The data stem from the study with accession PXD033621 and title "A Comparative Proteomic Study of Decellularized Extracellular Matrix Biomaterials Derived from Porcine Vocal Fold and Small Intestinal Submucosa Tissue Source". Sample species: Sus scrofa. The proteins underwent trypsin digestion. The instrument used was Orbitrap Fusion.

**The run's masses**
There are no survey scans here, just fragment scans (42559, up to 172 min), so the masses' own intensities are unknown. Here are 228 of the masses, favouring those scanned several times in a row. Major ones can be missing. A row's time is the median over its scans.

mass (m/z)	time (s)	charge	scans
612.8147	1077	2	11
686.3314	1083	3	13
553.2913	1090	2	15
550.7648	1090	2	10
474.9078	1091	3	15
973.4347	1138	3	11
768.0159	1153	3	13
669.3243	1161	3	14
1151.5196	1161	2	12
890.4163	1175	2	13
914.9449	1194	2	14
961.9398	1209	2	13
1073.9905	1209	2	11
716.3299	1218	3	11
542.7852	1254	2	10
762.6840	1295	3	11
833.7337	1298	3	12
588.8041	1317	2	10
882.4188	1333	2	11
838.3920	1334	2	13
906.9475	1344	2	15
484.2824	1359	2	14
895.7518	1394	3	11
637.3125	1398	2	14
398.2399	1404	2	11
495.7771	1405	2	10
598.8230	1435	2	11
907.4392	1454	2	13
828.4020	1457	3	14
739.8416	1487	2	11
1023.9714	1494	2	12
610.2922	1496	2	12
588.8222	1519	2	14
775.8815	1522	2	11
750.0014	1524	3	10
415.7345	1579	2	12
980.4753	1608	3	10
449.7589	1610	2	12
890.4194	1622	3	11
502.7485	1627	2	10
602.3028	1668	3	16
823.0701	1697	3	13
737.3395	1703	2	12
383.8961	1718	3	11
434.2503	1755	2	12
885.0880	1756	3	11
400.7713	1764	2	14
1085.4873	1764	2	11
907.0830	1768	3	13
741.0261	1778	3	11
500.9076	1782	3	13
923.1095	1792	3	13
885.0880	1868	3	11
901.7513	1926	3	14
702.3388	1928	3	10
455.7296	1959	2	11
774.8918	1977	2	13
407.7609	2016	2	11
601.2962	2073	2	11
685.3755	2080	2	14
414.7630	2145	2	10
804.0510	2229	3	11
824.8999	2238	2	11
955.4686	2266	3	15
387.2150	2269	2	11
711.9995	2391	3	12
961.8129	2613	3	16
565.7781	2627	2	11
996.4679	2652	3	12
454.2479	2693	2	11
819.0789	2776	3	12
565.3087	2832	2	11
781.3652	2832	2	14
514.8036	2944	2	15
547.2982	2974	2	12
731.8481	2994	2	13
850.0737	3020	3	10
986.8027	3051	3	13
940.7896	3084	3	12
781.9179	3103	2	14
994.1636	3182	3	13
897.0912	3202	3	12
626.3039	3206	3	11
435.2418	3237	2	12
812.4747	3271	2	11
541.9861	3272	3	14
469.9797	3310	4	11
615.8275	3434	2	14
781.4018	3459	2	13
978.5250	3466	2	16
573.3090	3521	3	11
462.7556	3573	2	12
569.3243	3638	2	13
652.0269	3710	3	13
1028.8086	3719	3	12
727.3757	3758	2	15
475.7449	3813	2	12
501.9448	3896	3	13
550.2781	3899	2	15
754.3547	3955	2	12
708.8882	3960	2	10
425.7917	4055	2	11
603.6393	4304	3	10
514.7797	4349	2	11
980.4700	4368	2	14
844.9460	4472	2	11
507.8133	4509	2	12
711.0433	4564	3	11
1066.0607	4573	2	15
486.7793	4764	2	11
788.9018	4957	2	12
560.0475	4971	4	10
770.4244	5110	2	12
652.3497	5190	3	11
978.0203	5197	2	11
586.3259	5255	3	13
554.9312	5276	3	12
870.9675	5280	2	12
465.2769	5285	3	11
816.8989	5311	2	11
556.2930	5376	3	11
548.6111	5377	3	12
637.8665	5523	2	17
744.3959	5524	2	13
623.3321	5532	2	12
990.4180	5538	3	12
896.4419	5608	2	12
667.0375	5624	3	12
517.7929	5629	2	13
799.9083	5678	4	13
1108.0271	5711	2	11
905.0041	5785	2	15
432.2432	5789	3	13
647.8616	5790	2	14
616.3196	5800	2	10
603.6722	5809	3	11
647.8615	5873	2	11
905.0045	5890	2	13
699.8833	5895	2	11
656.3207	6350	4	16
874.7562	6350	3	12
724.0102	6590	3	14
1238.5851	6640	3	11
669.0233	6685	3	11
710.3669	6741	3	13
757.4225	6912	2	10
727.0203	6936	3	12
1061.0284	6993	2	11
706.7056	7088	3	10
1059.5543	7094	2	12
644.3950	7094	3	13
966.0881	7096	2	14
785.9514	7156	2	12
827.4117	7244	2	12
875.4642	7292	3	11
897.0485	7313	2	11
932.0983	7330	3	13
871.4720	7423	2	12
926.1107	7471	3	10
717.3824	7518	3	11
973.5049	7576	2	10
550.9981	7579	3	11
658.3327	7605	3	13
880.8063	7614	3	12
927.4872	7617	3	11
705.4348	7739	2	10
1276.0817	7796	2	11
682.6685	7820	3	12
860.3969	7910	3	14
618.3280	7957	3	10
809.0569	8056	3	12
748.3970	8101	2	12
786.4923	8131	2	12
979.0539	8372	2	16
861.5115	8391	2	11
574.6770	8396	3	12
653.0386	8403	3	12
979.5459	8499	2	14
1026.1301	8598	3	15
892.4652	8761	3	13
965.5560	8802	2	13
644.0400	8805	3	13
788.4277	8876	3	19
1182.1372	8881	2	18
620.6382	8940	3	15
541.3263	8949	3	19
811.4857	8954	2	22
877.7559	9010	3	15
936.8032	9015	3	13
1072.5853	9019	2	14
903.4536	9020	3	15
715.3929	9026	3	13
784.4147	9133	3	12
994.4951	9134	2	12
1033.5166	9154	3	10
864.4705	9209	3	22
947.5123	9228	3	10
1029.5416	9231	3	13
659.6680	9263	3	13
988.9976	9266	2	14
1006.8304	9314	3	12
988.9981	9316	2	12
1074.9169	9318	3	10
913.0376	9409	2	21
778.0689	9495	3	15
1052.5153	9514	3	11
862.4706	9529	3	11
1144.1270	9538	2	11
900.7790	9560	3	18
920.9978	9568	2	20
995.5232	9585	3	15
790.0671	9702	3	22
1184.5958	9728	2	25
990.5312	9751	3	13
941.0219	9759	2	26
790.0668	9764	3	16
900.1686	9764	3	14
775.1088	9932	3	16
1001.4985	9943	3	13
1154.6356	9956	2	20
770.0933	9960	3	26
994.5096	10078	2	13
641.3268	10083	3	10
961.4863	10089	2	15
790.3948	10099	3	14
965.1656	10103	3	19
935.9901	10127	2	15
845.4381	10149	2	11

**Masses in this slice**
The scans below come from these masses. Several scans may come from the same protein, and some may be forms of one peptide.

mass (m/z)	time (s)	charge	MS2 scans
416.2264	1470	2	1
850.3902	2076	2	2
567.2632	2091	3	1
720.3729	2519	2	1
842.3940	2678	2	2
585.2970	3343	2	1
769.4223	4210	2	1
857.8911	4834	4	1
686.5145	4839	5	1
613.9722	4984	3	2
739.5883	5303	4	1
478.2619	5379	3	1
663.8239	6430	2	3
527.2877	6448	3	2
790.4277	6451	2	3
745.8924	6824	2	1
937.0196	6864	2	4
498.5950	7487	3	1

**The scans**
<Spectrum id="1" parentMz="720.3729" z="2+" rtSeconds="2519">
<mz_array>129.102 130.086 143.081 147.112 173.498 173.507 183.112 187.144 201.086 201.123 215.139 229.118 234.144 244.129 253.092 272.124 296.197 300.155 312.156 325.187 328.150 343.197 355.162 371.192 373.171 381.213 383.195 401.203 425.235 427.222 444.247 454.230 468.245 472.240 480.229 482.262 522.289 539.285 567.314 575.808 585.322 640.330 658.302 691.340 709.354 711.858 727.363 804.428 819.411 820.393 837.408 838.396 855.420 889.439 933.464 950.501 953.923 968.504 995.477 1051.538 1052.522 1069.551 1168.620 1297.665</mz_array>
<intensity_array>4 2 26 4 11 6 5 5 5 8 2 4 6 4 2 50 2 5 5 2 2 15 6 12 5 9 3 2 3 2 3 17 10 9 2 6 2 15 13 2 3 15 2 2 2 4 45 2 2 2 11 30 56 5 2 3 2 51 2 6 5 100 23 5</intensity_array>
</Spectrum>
Peptide call: AAEVTIQSTGTFSK (secure)
Protein: Alpha-2-macroglobulin (A2M, A0A8D1N1B1)
Peak annotations: y1-H2O at 129.102, y1-NH3 at 130.086, b2 at 143.081, y1 at 147.112, int(VT-H2O) at 183.112, int(TI-CO) at 187.144, int(AE) at 201.086, int(VT) at 201.123, int(TI) at 215.139, int(EV) at 229.118, y2 at 234.144, a3 at 244.129, b3 at 272.124, int(AEV) at 300.155, a4 at 343.197, b4 at 371.192, y3 at 381.213, int(AEVT) at 401.203, a5 at 444.247, b5-H2O at 454.230, b5 at 472.240, y4 at 482.262, y5 at 539.285, b6-H2O at 567.314, y11-H2O(2+) at 575.808, b6 at 585.322, y6 at 640.330, y7-H2O at 709.354, p-NH3(2+) at 711.858, y7 at 727.363, y8-H2O at 837.408, y8-NH3 at 838.396, y8 at 855.420, y9-H2O at 950.501, y9 at 968.504, y10-H2O at 1051.538, y10-NH3 at 1052.522, y10 at 1069.551, y11 at 1168.620, y12 at 1297.665

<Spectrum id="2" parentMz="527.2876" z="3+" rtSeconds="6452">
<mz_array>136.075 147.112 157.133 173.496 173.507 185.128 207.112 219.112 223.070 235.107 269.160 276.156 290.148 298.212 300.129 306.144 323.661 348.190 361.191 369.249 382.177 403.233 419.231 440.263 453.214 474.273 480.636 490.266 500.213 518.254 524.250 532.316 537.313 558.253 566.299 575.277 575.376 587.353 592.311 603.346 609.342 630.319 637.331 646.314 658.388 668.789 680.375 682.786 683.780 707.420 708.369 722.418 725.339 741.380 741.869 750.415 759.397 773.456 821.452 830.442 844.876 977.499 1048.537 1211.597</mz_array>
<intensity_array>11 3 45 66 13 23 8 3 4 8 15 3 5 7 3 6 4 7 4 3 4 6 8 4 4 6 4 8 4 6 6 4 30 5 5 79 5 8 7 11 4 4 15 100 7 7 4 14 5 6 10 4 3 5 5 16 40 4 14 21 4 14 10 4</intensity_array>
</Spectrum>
Peptide call: ALLAYAFALAGNQEK (secure)
Protein: Alpha-2-macroglobulin (A2M, A0A8D1N1B1)
Peak annotations: immonium Y at 136.075, y1 at 147.112, a2 at 157.133, b2 at 185.128, int(AY-CO) at 207.112, int(AF) at 219.112, int(AY) at 235.107, y2 at 276.156, int(AFA) at 290.148, b3 at 298.212, int(GNQ) at 300.129, int(AYA) at 306.144, y6(2+) at 323.661, int(LAY) at 348.190, b4 at 369.249, int(YAF) at 382.177, int(AFAL) at 403.233, int(LAYA) at 419.231, int(AYAF) at 453.214, y4 at 518.254, b5 at 532.316, y5-NH3 at 558.253, y5 at 575.277, b6 at 603.346, y6 at 646.314, a7 at 722.418, y7-H2O at 741.380, b7 at 750.415, y7 at 759.397, b8 at 821.452, y8 at 830.442, y9 at 977.499, y10 at 1048.537, y11 at 1211.597

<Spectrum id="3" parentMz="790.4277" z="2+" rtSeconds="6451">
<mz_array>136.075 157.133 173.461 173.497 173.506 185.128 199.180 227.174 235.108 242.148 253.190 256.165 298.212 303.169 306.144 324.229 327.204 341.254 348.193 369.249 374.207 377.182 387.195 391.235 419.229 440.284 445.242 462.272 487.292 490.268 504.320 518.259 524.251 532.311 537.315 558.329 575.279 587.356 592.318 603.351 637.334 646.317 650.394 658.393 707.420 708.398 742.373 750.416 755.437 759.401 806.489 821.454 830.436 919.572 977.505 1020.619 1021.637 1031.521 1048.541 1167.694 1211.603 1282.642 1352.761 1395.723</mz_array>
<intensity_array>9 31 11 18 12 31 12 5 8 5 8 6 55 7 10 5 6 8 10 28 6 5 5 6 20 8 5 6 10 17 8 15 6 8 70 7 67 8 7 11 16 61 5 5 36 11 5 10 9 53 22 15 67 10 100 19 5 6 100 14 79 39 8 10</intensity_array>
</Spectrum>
Same neutral mass as scan 2, at another charge and at about the same time. The peaks in common include scan 2's y4, y5, y6, y7, y8, y9, y10 and y11.
Peptide call: ALLAYAFALAGNQEK (secure)
Protein: Alpha-2-macroglobulin (A2M, A0A8D1N1B1)
Peak annotations: immonium Y at 136.075, a2 at 157.133, b2 at 185.128, int(AY) at 235.108, int(LAG) at 242.148, int(ALA) at 256.165, b3 at 298.212, int(AYA) at 306.144, a4 at 341.254, int(LAY) at 348.193, b4 at 369.249, int(LAYA) at 419.229, a5 at 504.320, y4 at 518.259, b5 at 532.311, y5 at 575.279, b6 at 603.351, y6 at 646.317, y7-NH3 at 742.373, b7 at 750.416, y7 at 759.401, b8 at 821.454, y8 at 830.436, y9 at 977.505, y10-NH3 at 1031.521, y10 at 1048.541, y11 at 1211.603, y12 at 1282.642, y13 at 1395.723
Another precursor seems to contribute: LLGQFTLVGIPPAPR/2 at m/z 789.97, with b2 at 227.174, y5 at 537.315, y6 at 650.394, y7 at 707.420, y8 at 806.489, y9 at 919.572, y10 at 1020.619, y11 at 1167.694, y13 at 1352.761

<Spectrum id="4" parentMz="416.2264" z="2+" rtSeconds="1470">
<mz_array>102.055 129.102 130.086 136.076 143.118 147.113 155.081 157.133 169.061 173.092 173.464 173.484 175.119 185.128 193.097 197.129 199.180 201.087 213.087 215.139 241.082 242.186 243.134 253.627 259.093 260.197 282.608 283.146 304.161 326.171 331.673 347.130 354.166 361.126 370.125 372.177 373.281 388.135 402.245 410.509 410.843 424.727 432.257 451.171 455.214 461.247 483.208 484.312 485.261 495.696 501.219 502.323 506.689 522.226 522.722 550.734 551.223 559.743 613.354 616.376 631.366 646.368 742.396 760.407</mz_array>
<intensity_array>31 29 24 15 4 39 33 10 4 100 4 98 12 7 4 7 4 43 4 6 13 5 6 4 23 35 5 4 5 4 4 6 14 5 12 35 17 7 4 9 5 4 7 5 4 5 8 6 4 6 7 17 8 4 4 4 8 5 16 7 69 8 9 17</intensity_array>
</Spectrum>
Peptide call: AEEELIK (secure)
Protein: Myc box-dependent-interacting protein 1 isoform X10 (A0A480SLK3)
Peak annotations: immonium E at 102.055, y1-H2O at 129.102, y1-NH3 at 130.086, y1 at 147.113, a2 at 173.092, b2 at 201.087, int(EL-CO) at 215.139, int(EE-H2O) at 241.082, y2-H2O at 242.186, int(EL) at 243.134, int(EE) at 259.093, y2 at 260.197, int(EEL-H2O) at 354.166, int(EEE-H2O) at 370.125, int(EEL) at 372.177, y3 at 373.281, int(EEE) at 388.135, y4-H2O at 484.312, int(EELI) at 485.261, int(EEEL) at 501.219, y4 at 502.323, y5-H2O at 613.354, y5 at 631.366, y6-H2O at 742.396, y6 at 760.407

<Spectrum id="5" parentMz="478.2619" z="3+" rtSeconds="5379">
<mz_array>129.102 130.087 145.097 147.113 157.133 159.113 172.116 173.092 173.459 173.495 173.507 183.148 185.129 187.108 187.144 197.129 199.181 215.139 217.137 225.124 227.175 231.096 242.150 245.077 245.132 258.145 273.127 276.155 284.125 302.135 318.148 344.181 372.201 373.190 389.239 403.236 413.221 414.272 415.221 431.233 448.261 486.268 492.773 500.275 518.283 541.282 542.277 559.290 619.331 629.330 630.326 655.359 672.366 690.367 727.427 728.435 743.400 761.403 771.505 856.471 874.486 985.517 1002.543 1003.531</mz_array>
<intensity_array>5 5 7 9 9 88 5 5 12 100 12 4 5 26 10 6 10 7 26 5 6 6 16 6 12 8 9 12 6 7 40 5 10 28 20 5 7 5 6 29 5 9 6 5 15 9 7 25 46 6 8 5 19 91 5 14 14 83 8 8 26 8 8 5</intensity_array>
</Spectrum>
Peptide call: SVMLQIAATELEK (secure)
Protein: Troponin I, cardiac muscle (TNNI2, Q4JH15)
Peak annotations: y1-H2O at 129.102, y1-NH3 at 130.087, int(AT-CO) at 145.097, y1 at 147.113, int(IA-CO) at 157.133, a2 at 159.113, int(AT) at 173.092, int(IA) at 185.129, b2 at 187.108, int(ML-CO) at 217.137, int(TE) at 231.096, int(LQ) at 242.150, int(ML) at 245.132, y2-H2O at 258.145, y2 at 276.155, int(ATE-H2O) at 284.125, int(ATE) at 302.135, b3 at 318.148, int(TEL) at 344.181, y7-H2O(2+) at 372.201, int(MLQ) at 373.190, y3 at 389.239, a4 at 403.236, b4-H2O at 413.221, int(ATEL) at 415.221, b4 at 431.233, y9-H2O(2+) at 492.773, y4-H2O at 500.275, y4 at 518.283, b5-H2O at 541.282, b5 at 559.290, y5 at 619.331, y6 at 690.367, y7 at 761.403, y8-H2O at 856.471, y8 at 874.486, y9-NH3 at 985.517, y9 at 1002.543

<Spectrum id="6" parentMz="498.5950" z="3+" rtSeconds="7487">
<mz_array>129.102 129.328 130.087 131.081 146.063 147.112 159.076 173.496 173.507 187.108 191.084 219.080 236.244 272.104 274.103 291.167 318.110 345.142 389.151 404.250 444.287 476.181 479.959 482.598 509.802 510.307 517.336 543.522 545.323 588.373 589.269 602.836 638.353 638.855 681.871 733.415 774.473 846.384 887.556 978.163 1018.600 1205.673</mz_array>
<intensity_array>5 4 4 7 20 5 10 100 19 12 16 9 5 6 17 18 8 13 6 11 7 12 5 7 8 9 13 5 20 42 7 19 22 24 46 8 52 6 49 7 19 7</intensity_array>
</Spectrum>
Peptide call: MSADAMLK[+58.0055]ALLGSK (favoured)
Protein: Troponin I, cardiac muscle (TNNI2, Q4JH15), if the peptide is right
Peak annotations: y1-H2O at 129.102, y1-NH3 at 130.087, int(SA-CO) at 131.081, y1 at 147.112, int(SA) at 159.076, a2 at 191.084, b2 at 219.080, b3-H2O at 272.104, int(SAD) at 274.103, y3 at 291.167, int(DAM) at 318.110, int(SADA) at 345.142, int(ADAM) at 389.151, y4 at 404.250, y8(2+) at 444.287, b5 at 476.181, y9(2+) at 509.802, y9(2+) 13C at 510.307, y5 at 517.336, y10(2+) at 545.323, y6 at 588.373, y11(2+) at 602.836, y12(2+) at 638.353, y12(2+) 13C at 638.855, y13(2+) at 681.871, y7 at 774.473, y8 at 887.556, y9 at 1018.600

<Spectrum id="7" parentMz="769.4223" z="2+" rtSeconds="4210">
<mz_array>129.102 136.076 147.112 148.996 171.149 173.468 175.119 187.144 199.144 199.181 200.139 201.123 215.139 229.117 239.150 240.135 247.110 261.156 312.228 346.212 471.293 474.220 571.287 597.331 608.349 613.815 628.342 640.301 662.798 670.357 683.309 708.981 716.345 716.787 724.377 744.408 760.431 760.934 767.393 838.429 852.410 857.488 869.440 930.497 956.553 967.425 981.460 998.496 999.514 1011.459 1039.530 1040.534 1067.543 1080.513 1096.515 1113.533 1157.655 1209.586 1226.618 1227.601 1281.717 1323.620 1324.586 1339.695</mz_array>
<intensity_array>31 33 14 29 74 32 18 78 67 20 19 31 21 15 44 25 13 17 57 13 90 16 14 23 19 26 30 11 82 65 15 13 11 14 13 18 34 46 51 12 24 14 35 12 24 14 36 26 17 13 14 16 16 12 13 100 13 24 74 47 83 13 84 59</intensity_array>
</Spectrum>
Peptide call: VVLLDENFHPLNK (secure)
Protein: Alpha-2-macroglobulin (A2M, A0A8D1N1B1)
Peak annotations: y1-H2O at 129.102, y1 at 147.112, a2 at 171.149, b2 at 199.144, int(LD-CO) at 201.123, int(LD) at 229.117, y2 at 261.156, b3 at 312.228, y4 at 471.293, y5 at 608.349, y10(2+) at 613.815, y11(2+) at 670.357, p-H2O(2+) at 760.431, p-H2O(2+) 13C at 760.934, b8 at 930.497, y8-NH3 at 981.460, y8 at 998.496, b9 at 1067.543, y9-NH3 at 1096.515, y9 at 1113.533, y10-NH3 at 1209.586, y10 at 1226.618, y11 at 1339.695

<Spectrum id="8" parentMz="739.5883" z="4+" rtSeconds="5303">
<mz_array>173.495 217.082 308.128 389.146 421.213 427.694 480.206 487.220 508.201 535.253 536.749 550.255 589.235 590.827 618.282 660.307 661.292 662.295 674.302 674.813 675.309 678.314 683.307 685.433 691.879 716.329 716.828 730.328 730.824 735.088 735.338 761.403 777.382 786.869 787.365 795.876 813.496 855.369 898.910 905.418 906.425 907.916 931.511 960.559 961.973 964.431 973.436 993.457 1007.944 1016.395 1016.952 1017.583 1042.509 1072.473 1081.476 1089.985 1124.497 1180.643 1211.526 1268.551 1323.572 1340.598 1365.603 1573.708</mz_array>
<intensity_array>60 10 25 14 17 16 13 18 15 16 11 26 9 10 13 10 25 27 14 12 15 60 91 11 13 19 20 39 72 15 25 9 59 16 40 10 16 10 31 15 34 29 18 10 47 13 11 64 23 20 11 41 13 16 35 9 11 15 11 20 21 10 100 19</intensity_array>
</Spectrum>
Peptide call: QNYLSEHC[+58.0055]PPLHLPGSMSEVQELC[+58.0055]K (secure)
Protein: Troponin I, cardiac muscle (TNNI2, Q4JH15)
Peak annotations: int(SE) at 217.082, y2 at 308.128, b3-NH3 at 389.146, y3 at 421.213, b7-H2O(2+) at 427.694, b8-H2O(2+) at 508.201, y4 at 550.255, y5-H2O at 660.307, y5-NH3 at 661.292, y12-H2O(2+) at 674.302, y5 at 678.314, y12(2+) at 683.307, b12-H2O(2+) at 730.328, b12-NH3(2+) at 730.824, p-H2O(4+) at 735.088, b6 at 735.338, y6 at 777.382, b13-H2O(2+) at 786.869, b13-NH3(2+) at 787.365, b13(2+) at 795.876, b7-NH3 at 855.369, y7 at 906.425, b16-NH3(2+) at 907.916, y17(2+) at 961.973, b17-NH3(2+) at 973.436, y8 at 993.457, b18-NH3(2+) at 1016.952, b19-NH3(2+) at 1081.476, b19(2+) at 1089.985, y9 at 1124.497, y10 at 1211.526, y11 at 1268.551, b11-NH3 at 1323.572, b11 at 1340.598, y12 at 1365.603, b13-NH3 at 1573.708

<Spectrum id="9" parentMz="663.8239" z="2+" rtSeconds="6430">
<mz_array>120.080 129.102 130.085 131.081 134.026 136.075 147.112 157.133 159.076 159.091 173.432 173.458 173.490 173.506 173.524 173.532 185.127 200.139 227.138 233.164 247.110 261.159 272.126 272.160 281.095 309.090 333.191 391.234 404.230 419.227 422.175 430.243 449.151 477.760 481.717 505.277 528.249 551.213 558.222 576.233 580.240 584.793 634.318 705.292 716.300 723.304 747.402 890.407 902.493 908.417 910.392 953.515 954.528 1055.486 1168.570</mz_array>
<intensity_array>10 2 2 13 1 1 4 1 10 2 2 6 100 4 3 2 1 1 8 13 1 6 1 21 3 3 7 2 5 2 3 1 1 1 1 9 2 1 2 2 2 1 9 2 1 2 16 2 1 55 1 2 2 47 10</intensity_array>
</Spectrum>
Peptide call: SALFC[+58.0055]LETAWK (secure)
Protein: Alpha-2-macroglobulin (A2M, A0A8D1N1B1)
Peak annotations: immonium F at 120.080, y1-H2O at 129.102, y1-NH3 at 130.085, a2 at 131.081, y1 at 147.112, int(AL-CO) at 157.133, b2 at 159.076, immonium W at 159.091, int(AL) at 185.127, int(LF-CO) at 233.164, int(LF) at 261.159, b3 at 272.160, int(FC[+58.0055]-CO) at 281.095, int(FC[+58.0055]) at 309.090, y2 at 333.191, a4 at 391.234, y3 at 404.230, b4 at 419.227, int(LFC[+58.0055]) at 422.175, y4 at 505.277, y8(2+) at 528.249, int(FC[+58.0055]LE) at 551.213, b5 at 580.240, y9(2+) at 584.793, y5 at 634.318, y6 at 747.402, y7-H2O at 890.407, y7 at 908.417, y8 at 1055.486, y9 at 1168.570

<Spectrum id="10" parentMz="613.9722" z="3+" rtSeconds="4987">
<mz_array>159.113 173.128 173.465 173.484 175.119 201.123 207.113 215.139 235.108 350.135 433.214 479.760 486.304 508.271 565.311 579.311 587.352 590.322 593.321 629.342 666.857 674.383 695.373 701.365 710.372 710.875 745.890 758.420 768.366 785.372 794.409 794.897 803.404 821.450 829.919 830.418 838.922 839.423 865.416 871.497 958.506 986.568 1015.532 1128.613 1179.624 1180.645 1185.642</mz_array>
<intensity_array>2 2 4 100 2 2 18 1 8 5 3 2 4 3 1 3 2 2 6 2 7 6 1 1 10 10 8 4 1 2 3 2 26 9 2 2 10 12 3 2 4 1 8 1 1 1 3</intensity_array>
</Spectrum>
Peptide call: YADASFGLGHFSTPLTR (secure)
Protein: Amine oxidase (A0A480TF39)
Peak annotations: y1 at 175.119, a2 at 207.113, int(LT) at 215.139, b2 at 235.108, b3 at 350.135, y8(2+) at 479.760, y4 at 486.304, y9(2+) at 508.271, y5 at 587.352, y11(2+) at 593.321, y12(2+) at 666.857, y6 at 674.383, y13-H2O(2+) at 701.365, y13(2+) at 710.372, y13(2+) 13C at 710.875, y14(2+) at 745.890, y15-H2O(2+) at 794.409, y15-NH3(2+) at 794.897, y15(2+) at 803.404, y7 at 821.450, y16-H2O(2+) at 829.919, y16-NH3(2+) at 830.418, y16(2+) at 838.922, y16(2+) 13C at 839.423, y8 at 958.506, y9 at 1015.532, y10 at 1128.613, y11 at 1185.642

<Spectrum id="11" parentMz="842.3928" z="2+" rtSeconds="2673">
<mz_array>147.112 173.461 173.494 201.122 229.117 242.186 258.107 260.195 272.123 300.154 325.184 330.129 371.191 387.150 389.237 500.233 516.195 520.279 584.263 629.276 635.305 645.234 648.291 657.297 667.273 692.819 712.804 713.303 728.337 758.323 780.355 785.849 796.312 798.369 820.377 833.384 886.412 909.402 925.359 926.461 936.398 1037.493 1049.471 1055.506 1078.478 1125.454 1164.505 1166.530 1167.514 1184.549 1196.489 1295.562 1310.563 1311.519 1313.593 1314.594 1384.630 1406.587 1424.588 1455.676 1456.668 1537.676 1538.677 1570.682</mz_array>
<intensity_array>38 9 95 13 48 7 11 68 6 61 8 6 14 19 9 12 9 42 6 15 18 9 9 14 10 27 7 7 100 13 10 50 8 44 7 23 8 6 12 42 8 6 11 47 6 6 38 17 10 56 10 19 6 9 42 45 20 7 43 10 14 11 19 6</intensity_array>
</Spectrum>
Peptide call: IDAAEEEKYDMEIK (secure)
Protein: Troponin I, cardiac muscle (TNNI2, Q4JH15)
Peak annotations: y1 at 147.112, a2 at 201.122, b2 at 229.117, y2-H2O at 242.186, int(DAA) at 258.107, y2 at 260.195, int(AAE) at 272.123, b3 at 300.154, int(AEE) at 330.129, b4 at 371.191, int(DAAE) at 387.150, y3 at 389.237, b5 at 500.233, y4 at 520.279, y9-NH3(2+) at 584.263, b6 at 629.276, y5 at 635.305, y10-H2O(2+) at 648.291, y10(2+) at 657.297, y11(2+) at 692.819, b12(2+) at 712.804, b12(2+) 13C at 713.303, y12(2+) at 728.337, b7 at 758.323, y6-H2O at 780.355, y13(2+) at 785.849, y6 at 798.369, p-H2O(2+) at 833.384, b8 at 886.412, y7 at 926.461, y8-H2O at 1037.493, b9 at 1049.471, y8 at 1055.506, b10 at 1164.505, y9-H2O at 1166.530, y9-NH3 at 1167.514, y9 at 1184.549, b11 at 1295.562, y10 at 1313.593, y10 13C at 1314.594, y11 at 1384.630, b12-H2O at 1406.587, b12 at 1424.588, y12 at 1455.676, y12 13C at 1456.668, b13 at 1537.676, b13 13C at 1538.677, y13 at 1570.682

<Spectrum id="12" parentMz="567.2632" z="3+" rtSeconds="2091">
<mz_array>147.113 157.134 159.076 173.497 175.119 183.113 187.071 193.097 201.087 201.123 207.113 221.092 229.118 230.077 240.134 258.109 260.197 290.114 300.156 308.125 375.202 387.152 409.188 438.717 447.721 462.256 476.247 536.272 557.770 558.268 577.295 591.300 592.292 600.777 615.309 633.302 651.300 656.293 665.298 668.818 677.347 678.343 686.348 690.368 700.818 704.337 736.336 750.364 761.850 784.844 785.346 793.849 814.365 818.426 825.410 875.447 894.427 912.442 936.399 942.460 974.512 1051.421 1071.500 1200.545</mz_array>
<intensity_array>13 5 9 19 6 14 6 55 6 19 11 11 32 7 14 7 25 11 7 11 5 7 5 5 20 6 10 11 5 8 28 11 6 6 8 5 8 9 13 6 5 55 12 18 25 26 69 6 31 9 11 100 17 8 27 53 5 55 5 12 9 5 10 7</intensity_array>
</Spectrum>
Relative to scan 11, this peptide measures about 16.00 Da heavier. Shared peaks include scan 11's b2, b3, y1 and y2. Moved by the same mass: scan 11's y4 to 536.272, y5 to 651.300, y6 to 814.365, y7 to 942.460, y8 to 1071.500.
Peptide call: IDAAEEEKYDM[+15.9949]EIK (secure)
Protein: Troponin I, cardiac muscle (TNNI2, Q4JH15)
Peak annotations: y1 at 147.113, a2 at 201.123, b2 at 229.118, int(DAA) at 258.109, y2 at 260.197, b3 at 300.156, int(DAAE) at 387.152, y4 at 536.272, y9(2+) at 600.777, y10-CH4SO(2+) at 633.302, y5 at 651.300, y10-H2O(2+) at 656.293, y10(2+) at 665.298, y11-CH4SO(2+) at 668.818, y11(2+) at 700.818, y12-CH4SO(2+) at 704.337, y12(2+) at 736.336, y6-CH4SO at 750.364, y13-CH4SO(2+) at 761.850, y13-H2O(2+) at 784.844, y13-H2O(2+) 13C at 785.346, y13(2+) at 793.849, y6 at 814.365, y7 at 942.460, y8 at 1071.500, y9 at 1200.545
Another precursor seems to contribute: GYSFTTTAER/2 at m/z 566.77, with y1 at 175.119, b2 at 221.092, b3 at 308.125, y3 at 375.202, y4 at 476.247, y5 at 577.295, y6 at 678.343, y7 at 825.410, y8 at 912.442

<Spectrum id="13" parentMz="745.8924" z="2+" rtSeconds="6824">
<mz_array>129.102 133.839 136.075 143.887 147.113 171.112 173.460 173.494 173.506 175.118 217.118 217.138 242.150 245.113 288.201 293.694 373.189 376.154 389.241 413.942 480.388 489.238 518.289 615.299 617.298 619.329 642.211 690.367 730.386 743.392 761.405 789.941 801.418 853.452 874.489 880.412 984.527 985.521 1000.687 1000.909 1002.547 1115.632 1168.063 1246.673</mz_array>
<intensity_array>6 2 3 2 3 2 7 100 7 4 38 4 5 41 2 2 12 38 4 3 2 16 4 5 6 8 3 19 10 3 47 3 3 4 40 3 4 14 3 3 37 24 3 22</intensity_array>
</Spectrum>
Compared with scan 5, this peptide measures about 58.01 Da heavier. The peaks in common include that scan's y1, y3, y5, y6, y7, y8 and y9. Shifted by that mass: scan 5's b3 to 376.154, b4 to 489.238, b5 to 617.298.
Peptide call: [+42.0106]-SVM[+15.9949]LQIAATELEK (probable)
Protein: Troponin I, cardiac muscle (TNNI2, Q4JH15)
Peak annotations: y1-H2O at 129.102, y1 at 147.113, int(LQ) at 242.150, b3 at 376.154, y3 at 389.241, b4 at 489.238, b5 at 617.298, y5 at 619.329, y6 at 690.367, b6 at 730.386, y7-H2O at 743.392, y7 at 761.405, b7 at 801.418, y8 at 874.489, y9-NH3 at 985.521, y9 at 1002.547, y10 at 1115.632

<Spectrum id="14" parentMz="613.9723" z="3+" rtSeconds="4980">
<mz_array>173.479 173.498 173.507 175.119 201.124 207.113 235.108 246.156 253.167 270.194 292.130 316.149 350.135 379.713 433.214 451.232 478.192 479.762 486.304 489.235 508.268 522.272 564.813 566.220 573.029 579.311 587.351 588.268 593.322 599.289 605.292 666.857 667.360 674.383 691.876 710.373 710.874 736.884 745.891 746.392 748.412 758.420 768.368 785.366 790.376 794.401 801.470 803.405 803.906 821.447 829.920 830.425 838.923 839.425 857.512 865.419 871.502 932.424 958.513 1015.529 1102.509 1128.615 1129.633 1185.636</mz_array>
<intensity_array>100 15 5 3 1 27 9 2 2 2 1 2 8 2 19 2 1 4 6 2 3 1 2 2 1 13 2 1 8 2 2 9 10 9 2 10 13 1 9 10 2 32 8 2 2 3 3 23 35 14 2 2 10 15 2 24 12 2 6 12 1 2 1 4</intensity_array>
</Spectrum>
Same precursor as scan 10 and at about the same time. The peaks in common include scan 10's y10, y11, y11(2+), y12(2+), y13(2+), y14(2+), y15(2+) and y16(2+).
Peptide call: YADASFGLGHFSTPLTR (secure)
Protein: Amine oxidase (A0A480TF39)
Peak annotations: y1 at 175.119, a2 at 207.113, b2 at 235.108, int(SFG) at 292.130, b3 at 350.135, y8(2+) at 479.762, y4 at 486.304, y9(2+) at 508.268, y10(2+) at 564.813, y5 at 587.351, y11(2+) at 593.322, y12(2+) at 666.857, y12(2+) 13C at 667.360, y6 at 674.383, y13(2+) at 710.373, y13(2+) 13C at 710.874, y14-H2O(2+) at 736.884, y14(2+) at 745.891, y14(2+) 13C at 746.392, y15-H2O(2+) at 794.401, y15(2+) at 803.405, y15(2+) 13C at 803.906, y7 at 821.447, y16-H2O(2+) at 829.920, y16-H2O(2+) 13C at 830.425, y16(2+) at 838.923, y16(2+) 13C at 839.425, y8 at 958.513, y9 at 1015.529, y10 at 1128.615, y11 at 1185.636

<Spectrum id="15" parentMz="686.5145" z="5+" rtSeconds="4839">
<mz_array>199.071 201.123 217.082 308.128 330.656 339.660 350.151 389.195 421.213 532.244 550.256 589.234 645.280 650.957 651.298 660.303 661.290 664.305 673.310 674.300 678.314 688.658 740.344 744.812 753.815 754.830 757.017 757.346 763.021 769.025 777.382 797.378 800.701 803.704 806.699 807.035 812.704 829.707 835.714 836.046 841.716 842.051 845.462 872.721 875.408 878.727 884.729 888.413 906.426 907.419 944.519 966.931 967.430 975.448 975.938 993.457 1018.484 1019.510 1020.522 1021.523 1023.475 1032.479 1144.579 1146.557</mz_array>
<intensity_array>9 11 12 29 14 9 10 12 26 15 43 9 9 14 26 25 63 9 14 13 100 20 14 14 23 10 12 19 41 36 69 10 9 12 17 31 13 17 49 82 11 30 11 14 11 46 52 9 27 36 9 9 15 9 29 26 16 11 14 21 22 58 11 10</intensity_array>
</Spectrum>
Relative to scan 8, the neutral mass is about 473.21 Da heavier. Recurring here: that scan's y2, y3, y4, y5, y6, y7 and y8. Moved by the same mass, divided by the ion's charge: that scan's b13(2+) to 1032.479 (b17(2+) here).
Peptide call: ESEKQNYLSEHC[+58.0055]PPLHLPGSMSEVQELC[+58.0055]K (secure)
Protein: Troponin I, cardiac muscle (TNNI2, Q4JH15)
Peak annotations: b2-H2O at 199.071, int(LS) at 201.123, b2 at 217.082, y2 at 308.128, y5-H2O(2+) at 330.656, y5(2+) at 339.660, b6-NH3(2+) at 350.151, y6(2+) at 389.195, y3 at 421.213, y4-H2O at 532.244, y4 at 550.256, int(PGSMSE) at 589.234, b16(3+) at 650.957, b16(3+) 13C at 651.298, y5-H2O at 660.303, y5-NH3 at 661.290, b11-H2O(2+) at 664.305, b11(2+) at 673.310, y12-H2O(2+) at 674.300, y5 at 678.314, b17(3+) at 688.658, b12-H2O(2+) at 744.812, b12(2+) at 753.815, b20(3+) at 769.025, y6 at 777.382, b21(3+) at 812.704, b22(3+) at 841.716, b22(3+) 13C at 842.051, b23(3+) at 884.729, y7-H2O at 888.413, y7 at 906.426, b16-H2O(2+) at 966.931, b16-NH3(2+) at 967.430, b8-NH3 at 975.448, b16(2+) at 975.938, y8 at 993.457, b17-H2O(2+) at 1023.475, b17(2+) at 1032.479

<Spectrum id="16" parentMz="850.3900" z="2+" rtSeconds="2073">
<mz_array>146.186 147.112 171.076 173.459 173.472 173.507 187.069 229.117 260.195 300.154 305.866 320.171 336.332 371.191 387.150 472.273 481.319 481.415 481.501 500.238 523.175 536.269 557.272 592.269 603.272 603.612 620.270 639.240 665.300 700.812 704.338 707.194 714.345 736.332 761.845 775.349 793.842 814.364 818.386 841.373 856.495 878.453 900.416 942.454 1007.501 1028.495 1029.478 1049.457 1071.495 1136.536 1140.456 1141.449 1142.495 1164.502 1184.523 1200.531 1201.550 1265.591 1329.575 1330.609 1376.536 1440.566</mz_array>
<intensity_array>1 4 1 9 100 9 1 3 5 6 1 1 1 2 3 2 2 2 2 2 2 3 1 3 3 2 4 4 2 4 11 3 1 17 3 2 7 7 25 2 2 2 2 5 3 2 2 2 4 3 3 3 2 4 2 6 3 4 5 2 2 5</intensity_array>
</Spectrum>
The same neutral mass as scan 12, in a different charge state and at about the same time. Recurring here: scan 12's y6, y7, y8, y9, y10(2+), y11(2+), y12(2+) and y13(2+).
Peptide call: IDAAEEEKYDM[+15.9949]EIK (secure)
Protein: Troponin I, cardiac muscle (TNNI2, Q4JH15)
Peak annotations: y1 at 147.112, b2 at 229.117, y2 at 260.195, b3 at 300.154, b4 at 371.191, int(DAAE) at 387.150, y4-CH4SO at 472.273, b5 at 500.238, y4 at 536.269, y9-NH3(2+) at 592.269, y10(2+) at 665.300, y11(2+) at 700.812, y12(2+) at 736.332, y13-CH4SO(2+) at 761.845, y13(2+) at 793.842, y6 at 814.364, p-CH4SO(2+) at 818.386, p-H2O(2+) at 841.373, y7-CH4SO at 878.453, y7 at 942.454, y8-CH4SO at 1007.501, b9 at 1049.457, y8 at 1071.495, y9-CH4SO at 1136.536, b10 at 1164.502, y9 at 1200.531, y10 at 1329.575, b12 at 1440.566

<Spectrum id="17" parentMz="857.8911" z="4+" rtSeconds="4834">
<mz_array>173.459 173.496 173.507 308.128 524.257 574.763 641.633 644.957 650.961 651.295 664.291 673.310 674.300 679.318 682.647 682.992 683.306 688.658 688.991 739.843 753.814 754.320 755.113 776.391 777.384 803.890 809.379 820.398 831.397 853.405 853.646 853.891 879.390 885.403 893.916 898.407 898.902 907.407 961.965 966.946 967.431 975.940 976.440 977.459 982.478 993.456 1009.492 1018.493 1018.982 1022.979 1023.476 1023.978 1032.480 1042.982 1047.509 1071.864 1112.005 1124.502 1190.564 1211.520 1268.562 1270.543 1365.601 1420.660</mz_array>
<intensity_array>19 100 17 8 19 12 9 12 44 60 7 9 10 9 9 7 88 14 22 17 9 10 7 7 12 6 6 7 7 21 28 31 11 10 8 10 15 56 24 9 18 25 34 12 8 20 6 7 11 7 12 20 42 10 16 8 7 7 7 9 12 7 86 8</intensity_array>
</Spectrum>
The same neutral mass as scan 15, in a different charge state and at about the same time. The peaks in common include that scan's b12(2+), b16(2+), b16(3+), b17(2+), b17(3+), y2, y6 and y8.
Peptide call: ESEKQNYLSEHC[+58.0055]PPLHLPGSMSEVQELC[+58.0055]K (probable)
Protein: Troponin I, cardiac muscle (TNNI2, Q4JH15)
Peak annotations: y2 at 308.128, b16(3+) at 650.961, b16(3+) 13C at 651.295, b11-H2O(2+) at 664.291, b11(2+) at 673.310, y12-H2O(2+) at 674.300, y12(2+) at 683.306, b17(3+) at 688.658, b17(3+) 13C at 688.991, y13(2+) at 739.843, b12(2+) at 753.814, b12(2+) 13C at 754.320, y6 at 777.384, p-NH3(4+) at 853.646, p-NH3(4+) 13C at 853.891, b7 at 879.390, b15-H2O(2+) at 898.407, b15-NH3(2+) at 898.902, b15(2+) at 907.407, y17(2+) at 961.965, b16-H2O(2+) at 966.946, b16-NH3(2+) at 967.431, b16(2+) at 975.940, y8-NH3 at 976.440, y8 at 993.456, b17-H2O(2+) at 1023.476, b17-NH3(2+) at 1023.978, b17(2+) at 1032.480, y9 at 1124.502, y10 at 1211.520, y11 at 1268.562, y12 at 1365.601

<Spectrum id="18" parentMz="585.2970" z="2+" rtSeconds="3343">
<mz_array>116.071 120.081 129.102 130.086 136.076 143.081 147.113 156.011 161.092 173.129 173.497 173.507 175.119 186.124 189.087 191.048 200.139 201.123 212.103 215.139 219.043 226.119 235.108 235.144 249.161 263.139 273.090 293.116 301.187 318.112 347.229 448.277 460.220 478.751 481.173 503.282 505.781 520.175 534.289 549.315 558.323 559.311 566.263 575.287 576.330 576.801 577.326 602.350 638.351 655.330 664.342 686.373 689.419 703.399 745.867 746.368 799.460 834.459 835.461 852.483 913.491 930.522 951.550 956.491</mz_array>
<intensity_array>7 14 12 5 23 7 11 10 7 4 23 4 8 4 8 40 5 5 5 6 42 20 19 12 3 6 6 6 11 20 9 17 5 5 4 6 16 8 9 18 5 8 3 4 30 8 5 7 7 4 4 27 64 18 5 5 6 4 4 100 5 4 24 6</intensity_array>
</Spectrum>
Peptide call: GC[+58.0055]VYLQTSLK (secure)
Protein: Alpha-2-macroglobulin (A2M, A0A8D1N1B1)
Peak annotations: y1-H2O at 129.102, y1-NH3 at 130.086, immonium Y at 136.076, y1 at 147.113, int(TS-CO) at 161.092, int(SL-CO) at 173.129, int(TS) at 189.087, a2 at 191.048, int(SL) at 201.123, b2 at 219.043, int(VY-CO) at 235.144, int(VY) at 263.139, b3 at 318.112, y3 at 347.229, y4 at 448.277, b4 at 481.173, y5-H2O at 558.323, y5-NH3 at 559.311, y5 at 576.330, y6 at 689.419, y7-NH3 at 835.461, y7 at 852.483, y8 at 951.550

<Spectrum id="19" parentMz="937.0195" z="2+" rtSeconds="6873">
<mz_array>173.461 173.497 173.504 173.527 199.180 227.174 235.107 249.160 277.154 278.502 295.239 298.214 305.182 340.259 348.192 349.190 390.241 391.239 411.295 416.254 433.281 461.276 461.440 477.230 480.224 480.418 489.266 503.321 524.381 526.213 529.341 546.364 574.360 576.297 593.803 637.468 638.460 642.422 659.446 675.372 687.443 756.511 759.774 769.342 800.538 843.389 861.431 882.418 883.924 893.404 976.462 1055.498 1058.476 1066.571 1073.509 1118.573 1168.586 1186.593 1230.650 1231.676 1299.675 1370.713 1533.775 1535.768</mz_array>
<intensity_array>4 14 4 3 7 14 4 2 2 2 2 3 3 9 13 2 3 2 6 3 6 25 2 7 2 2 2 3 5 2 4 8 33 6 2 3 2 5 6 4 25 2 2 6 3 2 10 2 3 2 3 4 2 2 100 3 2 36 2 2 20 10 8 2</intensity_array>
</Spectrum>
Peptide call: LLIYAILPDGEVVGDSAK (secure)
Protein: Alpha-2-macroglobulin (A2M, A0A8D1N1B1)
Peak annotations: a2 at 199.180, b2 at 227.174, int(YA) at 235.107, int(IY-CO) at 249.160, int(IY) at 277.154, int(AIL) at 298.214, y3 at 305.182, b3 at 340.259, int(IYA) at 348.192, int(LIY) at 390.241, int(LIYA) at 461.276, y5 at 477.230, b4 at 503.321, a5 at 546.364, b5 at 574.360, y6 at 576.297, y12(2+) at 593.803, a6 at 659.446, y7 at 675.372, b6 at 687.443, y9 at 861.431, y10 at 976.462, y11-H2O at 1055.498, y11 at 1073.509, y12-H2O at 1168.586, y12 at 1186.593, y13 at 1299.675, y14 at 1370.713, y15 at 1533.775

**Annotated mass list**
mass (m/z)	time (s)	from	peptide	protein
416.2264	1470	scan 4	AEEELIK	Myc box-dependent-interacting protein 1 isoform X10 (A0A480SLK3)
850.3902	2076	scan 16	IDAAEEEKYDM[+15.9949]EIK	TNNI2
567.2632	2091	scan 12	IDAAEEEKYDM[+15.9949]EIK	TNNI2
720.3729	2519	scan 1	AAEVTIQSTGTFSK	A2M
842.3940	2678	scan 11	IDAAEEEKYDMEIK	TNNI2
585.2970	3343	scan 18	GC[+58.0055]VYLQTSLK	A2M
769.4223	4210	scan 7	VVLLDENFHPLNK	A2M
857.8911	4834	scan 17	ESEKQNYLSEHC[+58.0055]PPLHLPGSMSEVQELC[+58.0055]K	TNNI2
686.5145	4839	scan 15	ESEKQNYLSEHC[+58.0055]PPLHLPGSMSEVQELC[+58.0055]K	TNNI2
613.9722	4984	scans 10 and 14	YADASFGLGHFSTPLTR	Amine oxidase (A0A480TF39)
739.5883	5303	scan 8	QNYLSEHC[+58.0055]PPLHLPGSMSEVQELC[+58.0055]K	TNNI2
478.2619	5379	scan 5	SVMLQIAATELEK	TNNI2
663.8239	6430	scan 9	SALFC[+58.0055]LETAWK	A2M
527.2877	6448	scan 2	ALLAYAFALAGNQEK	A2M
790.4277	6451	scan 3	ALLAYAFALAGNQEK	A2M
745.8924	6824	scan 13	[+42.0106]-SVM[+15.9949]LQIAATELEK	TNNI2
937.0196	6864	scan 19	LLIYAILPDGEVVGDSAK	A2M
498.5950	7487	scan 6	MSADAMLK[+58.0055]ALLGSK (uncertain)	TNNI2, if the peptide is right

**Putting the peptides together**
- Scans 1, 2, 3, 7, 9, 18 and 19: 6 peptides of Alpha-2-macroglobulin (A2M, A0A8D1N1B1). These scans cover residues 148-160, 588-605, 1176-1186, 1201-1215, 1328-1341 and 1373-1382 of its 1526 residues.
- Scans 5, 8, 11, 12, 13, 15, 16 and 17: 4 peptides of Troponin I, cardiac muscle (TNNI2, Q4JH15). These scans cover residues 20-32, 38-66 and 72-85 of its 182 residues. Scan 6 may belong here too.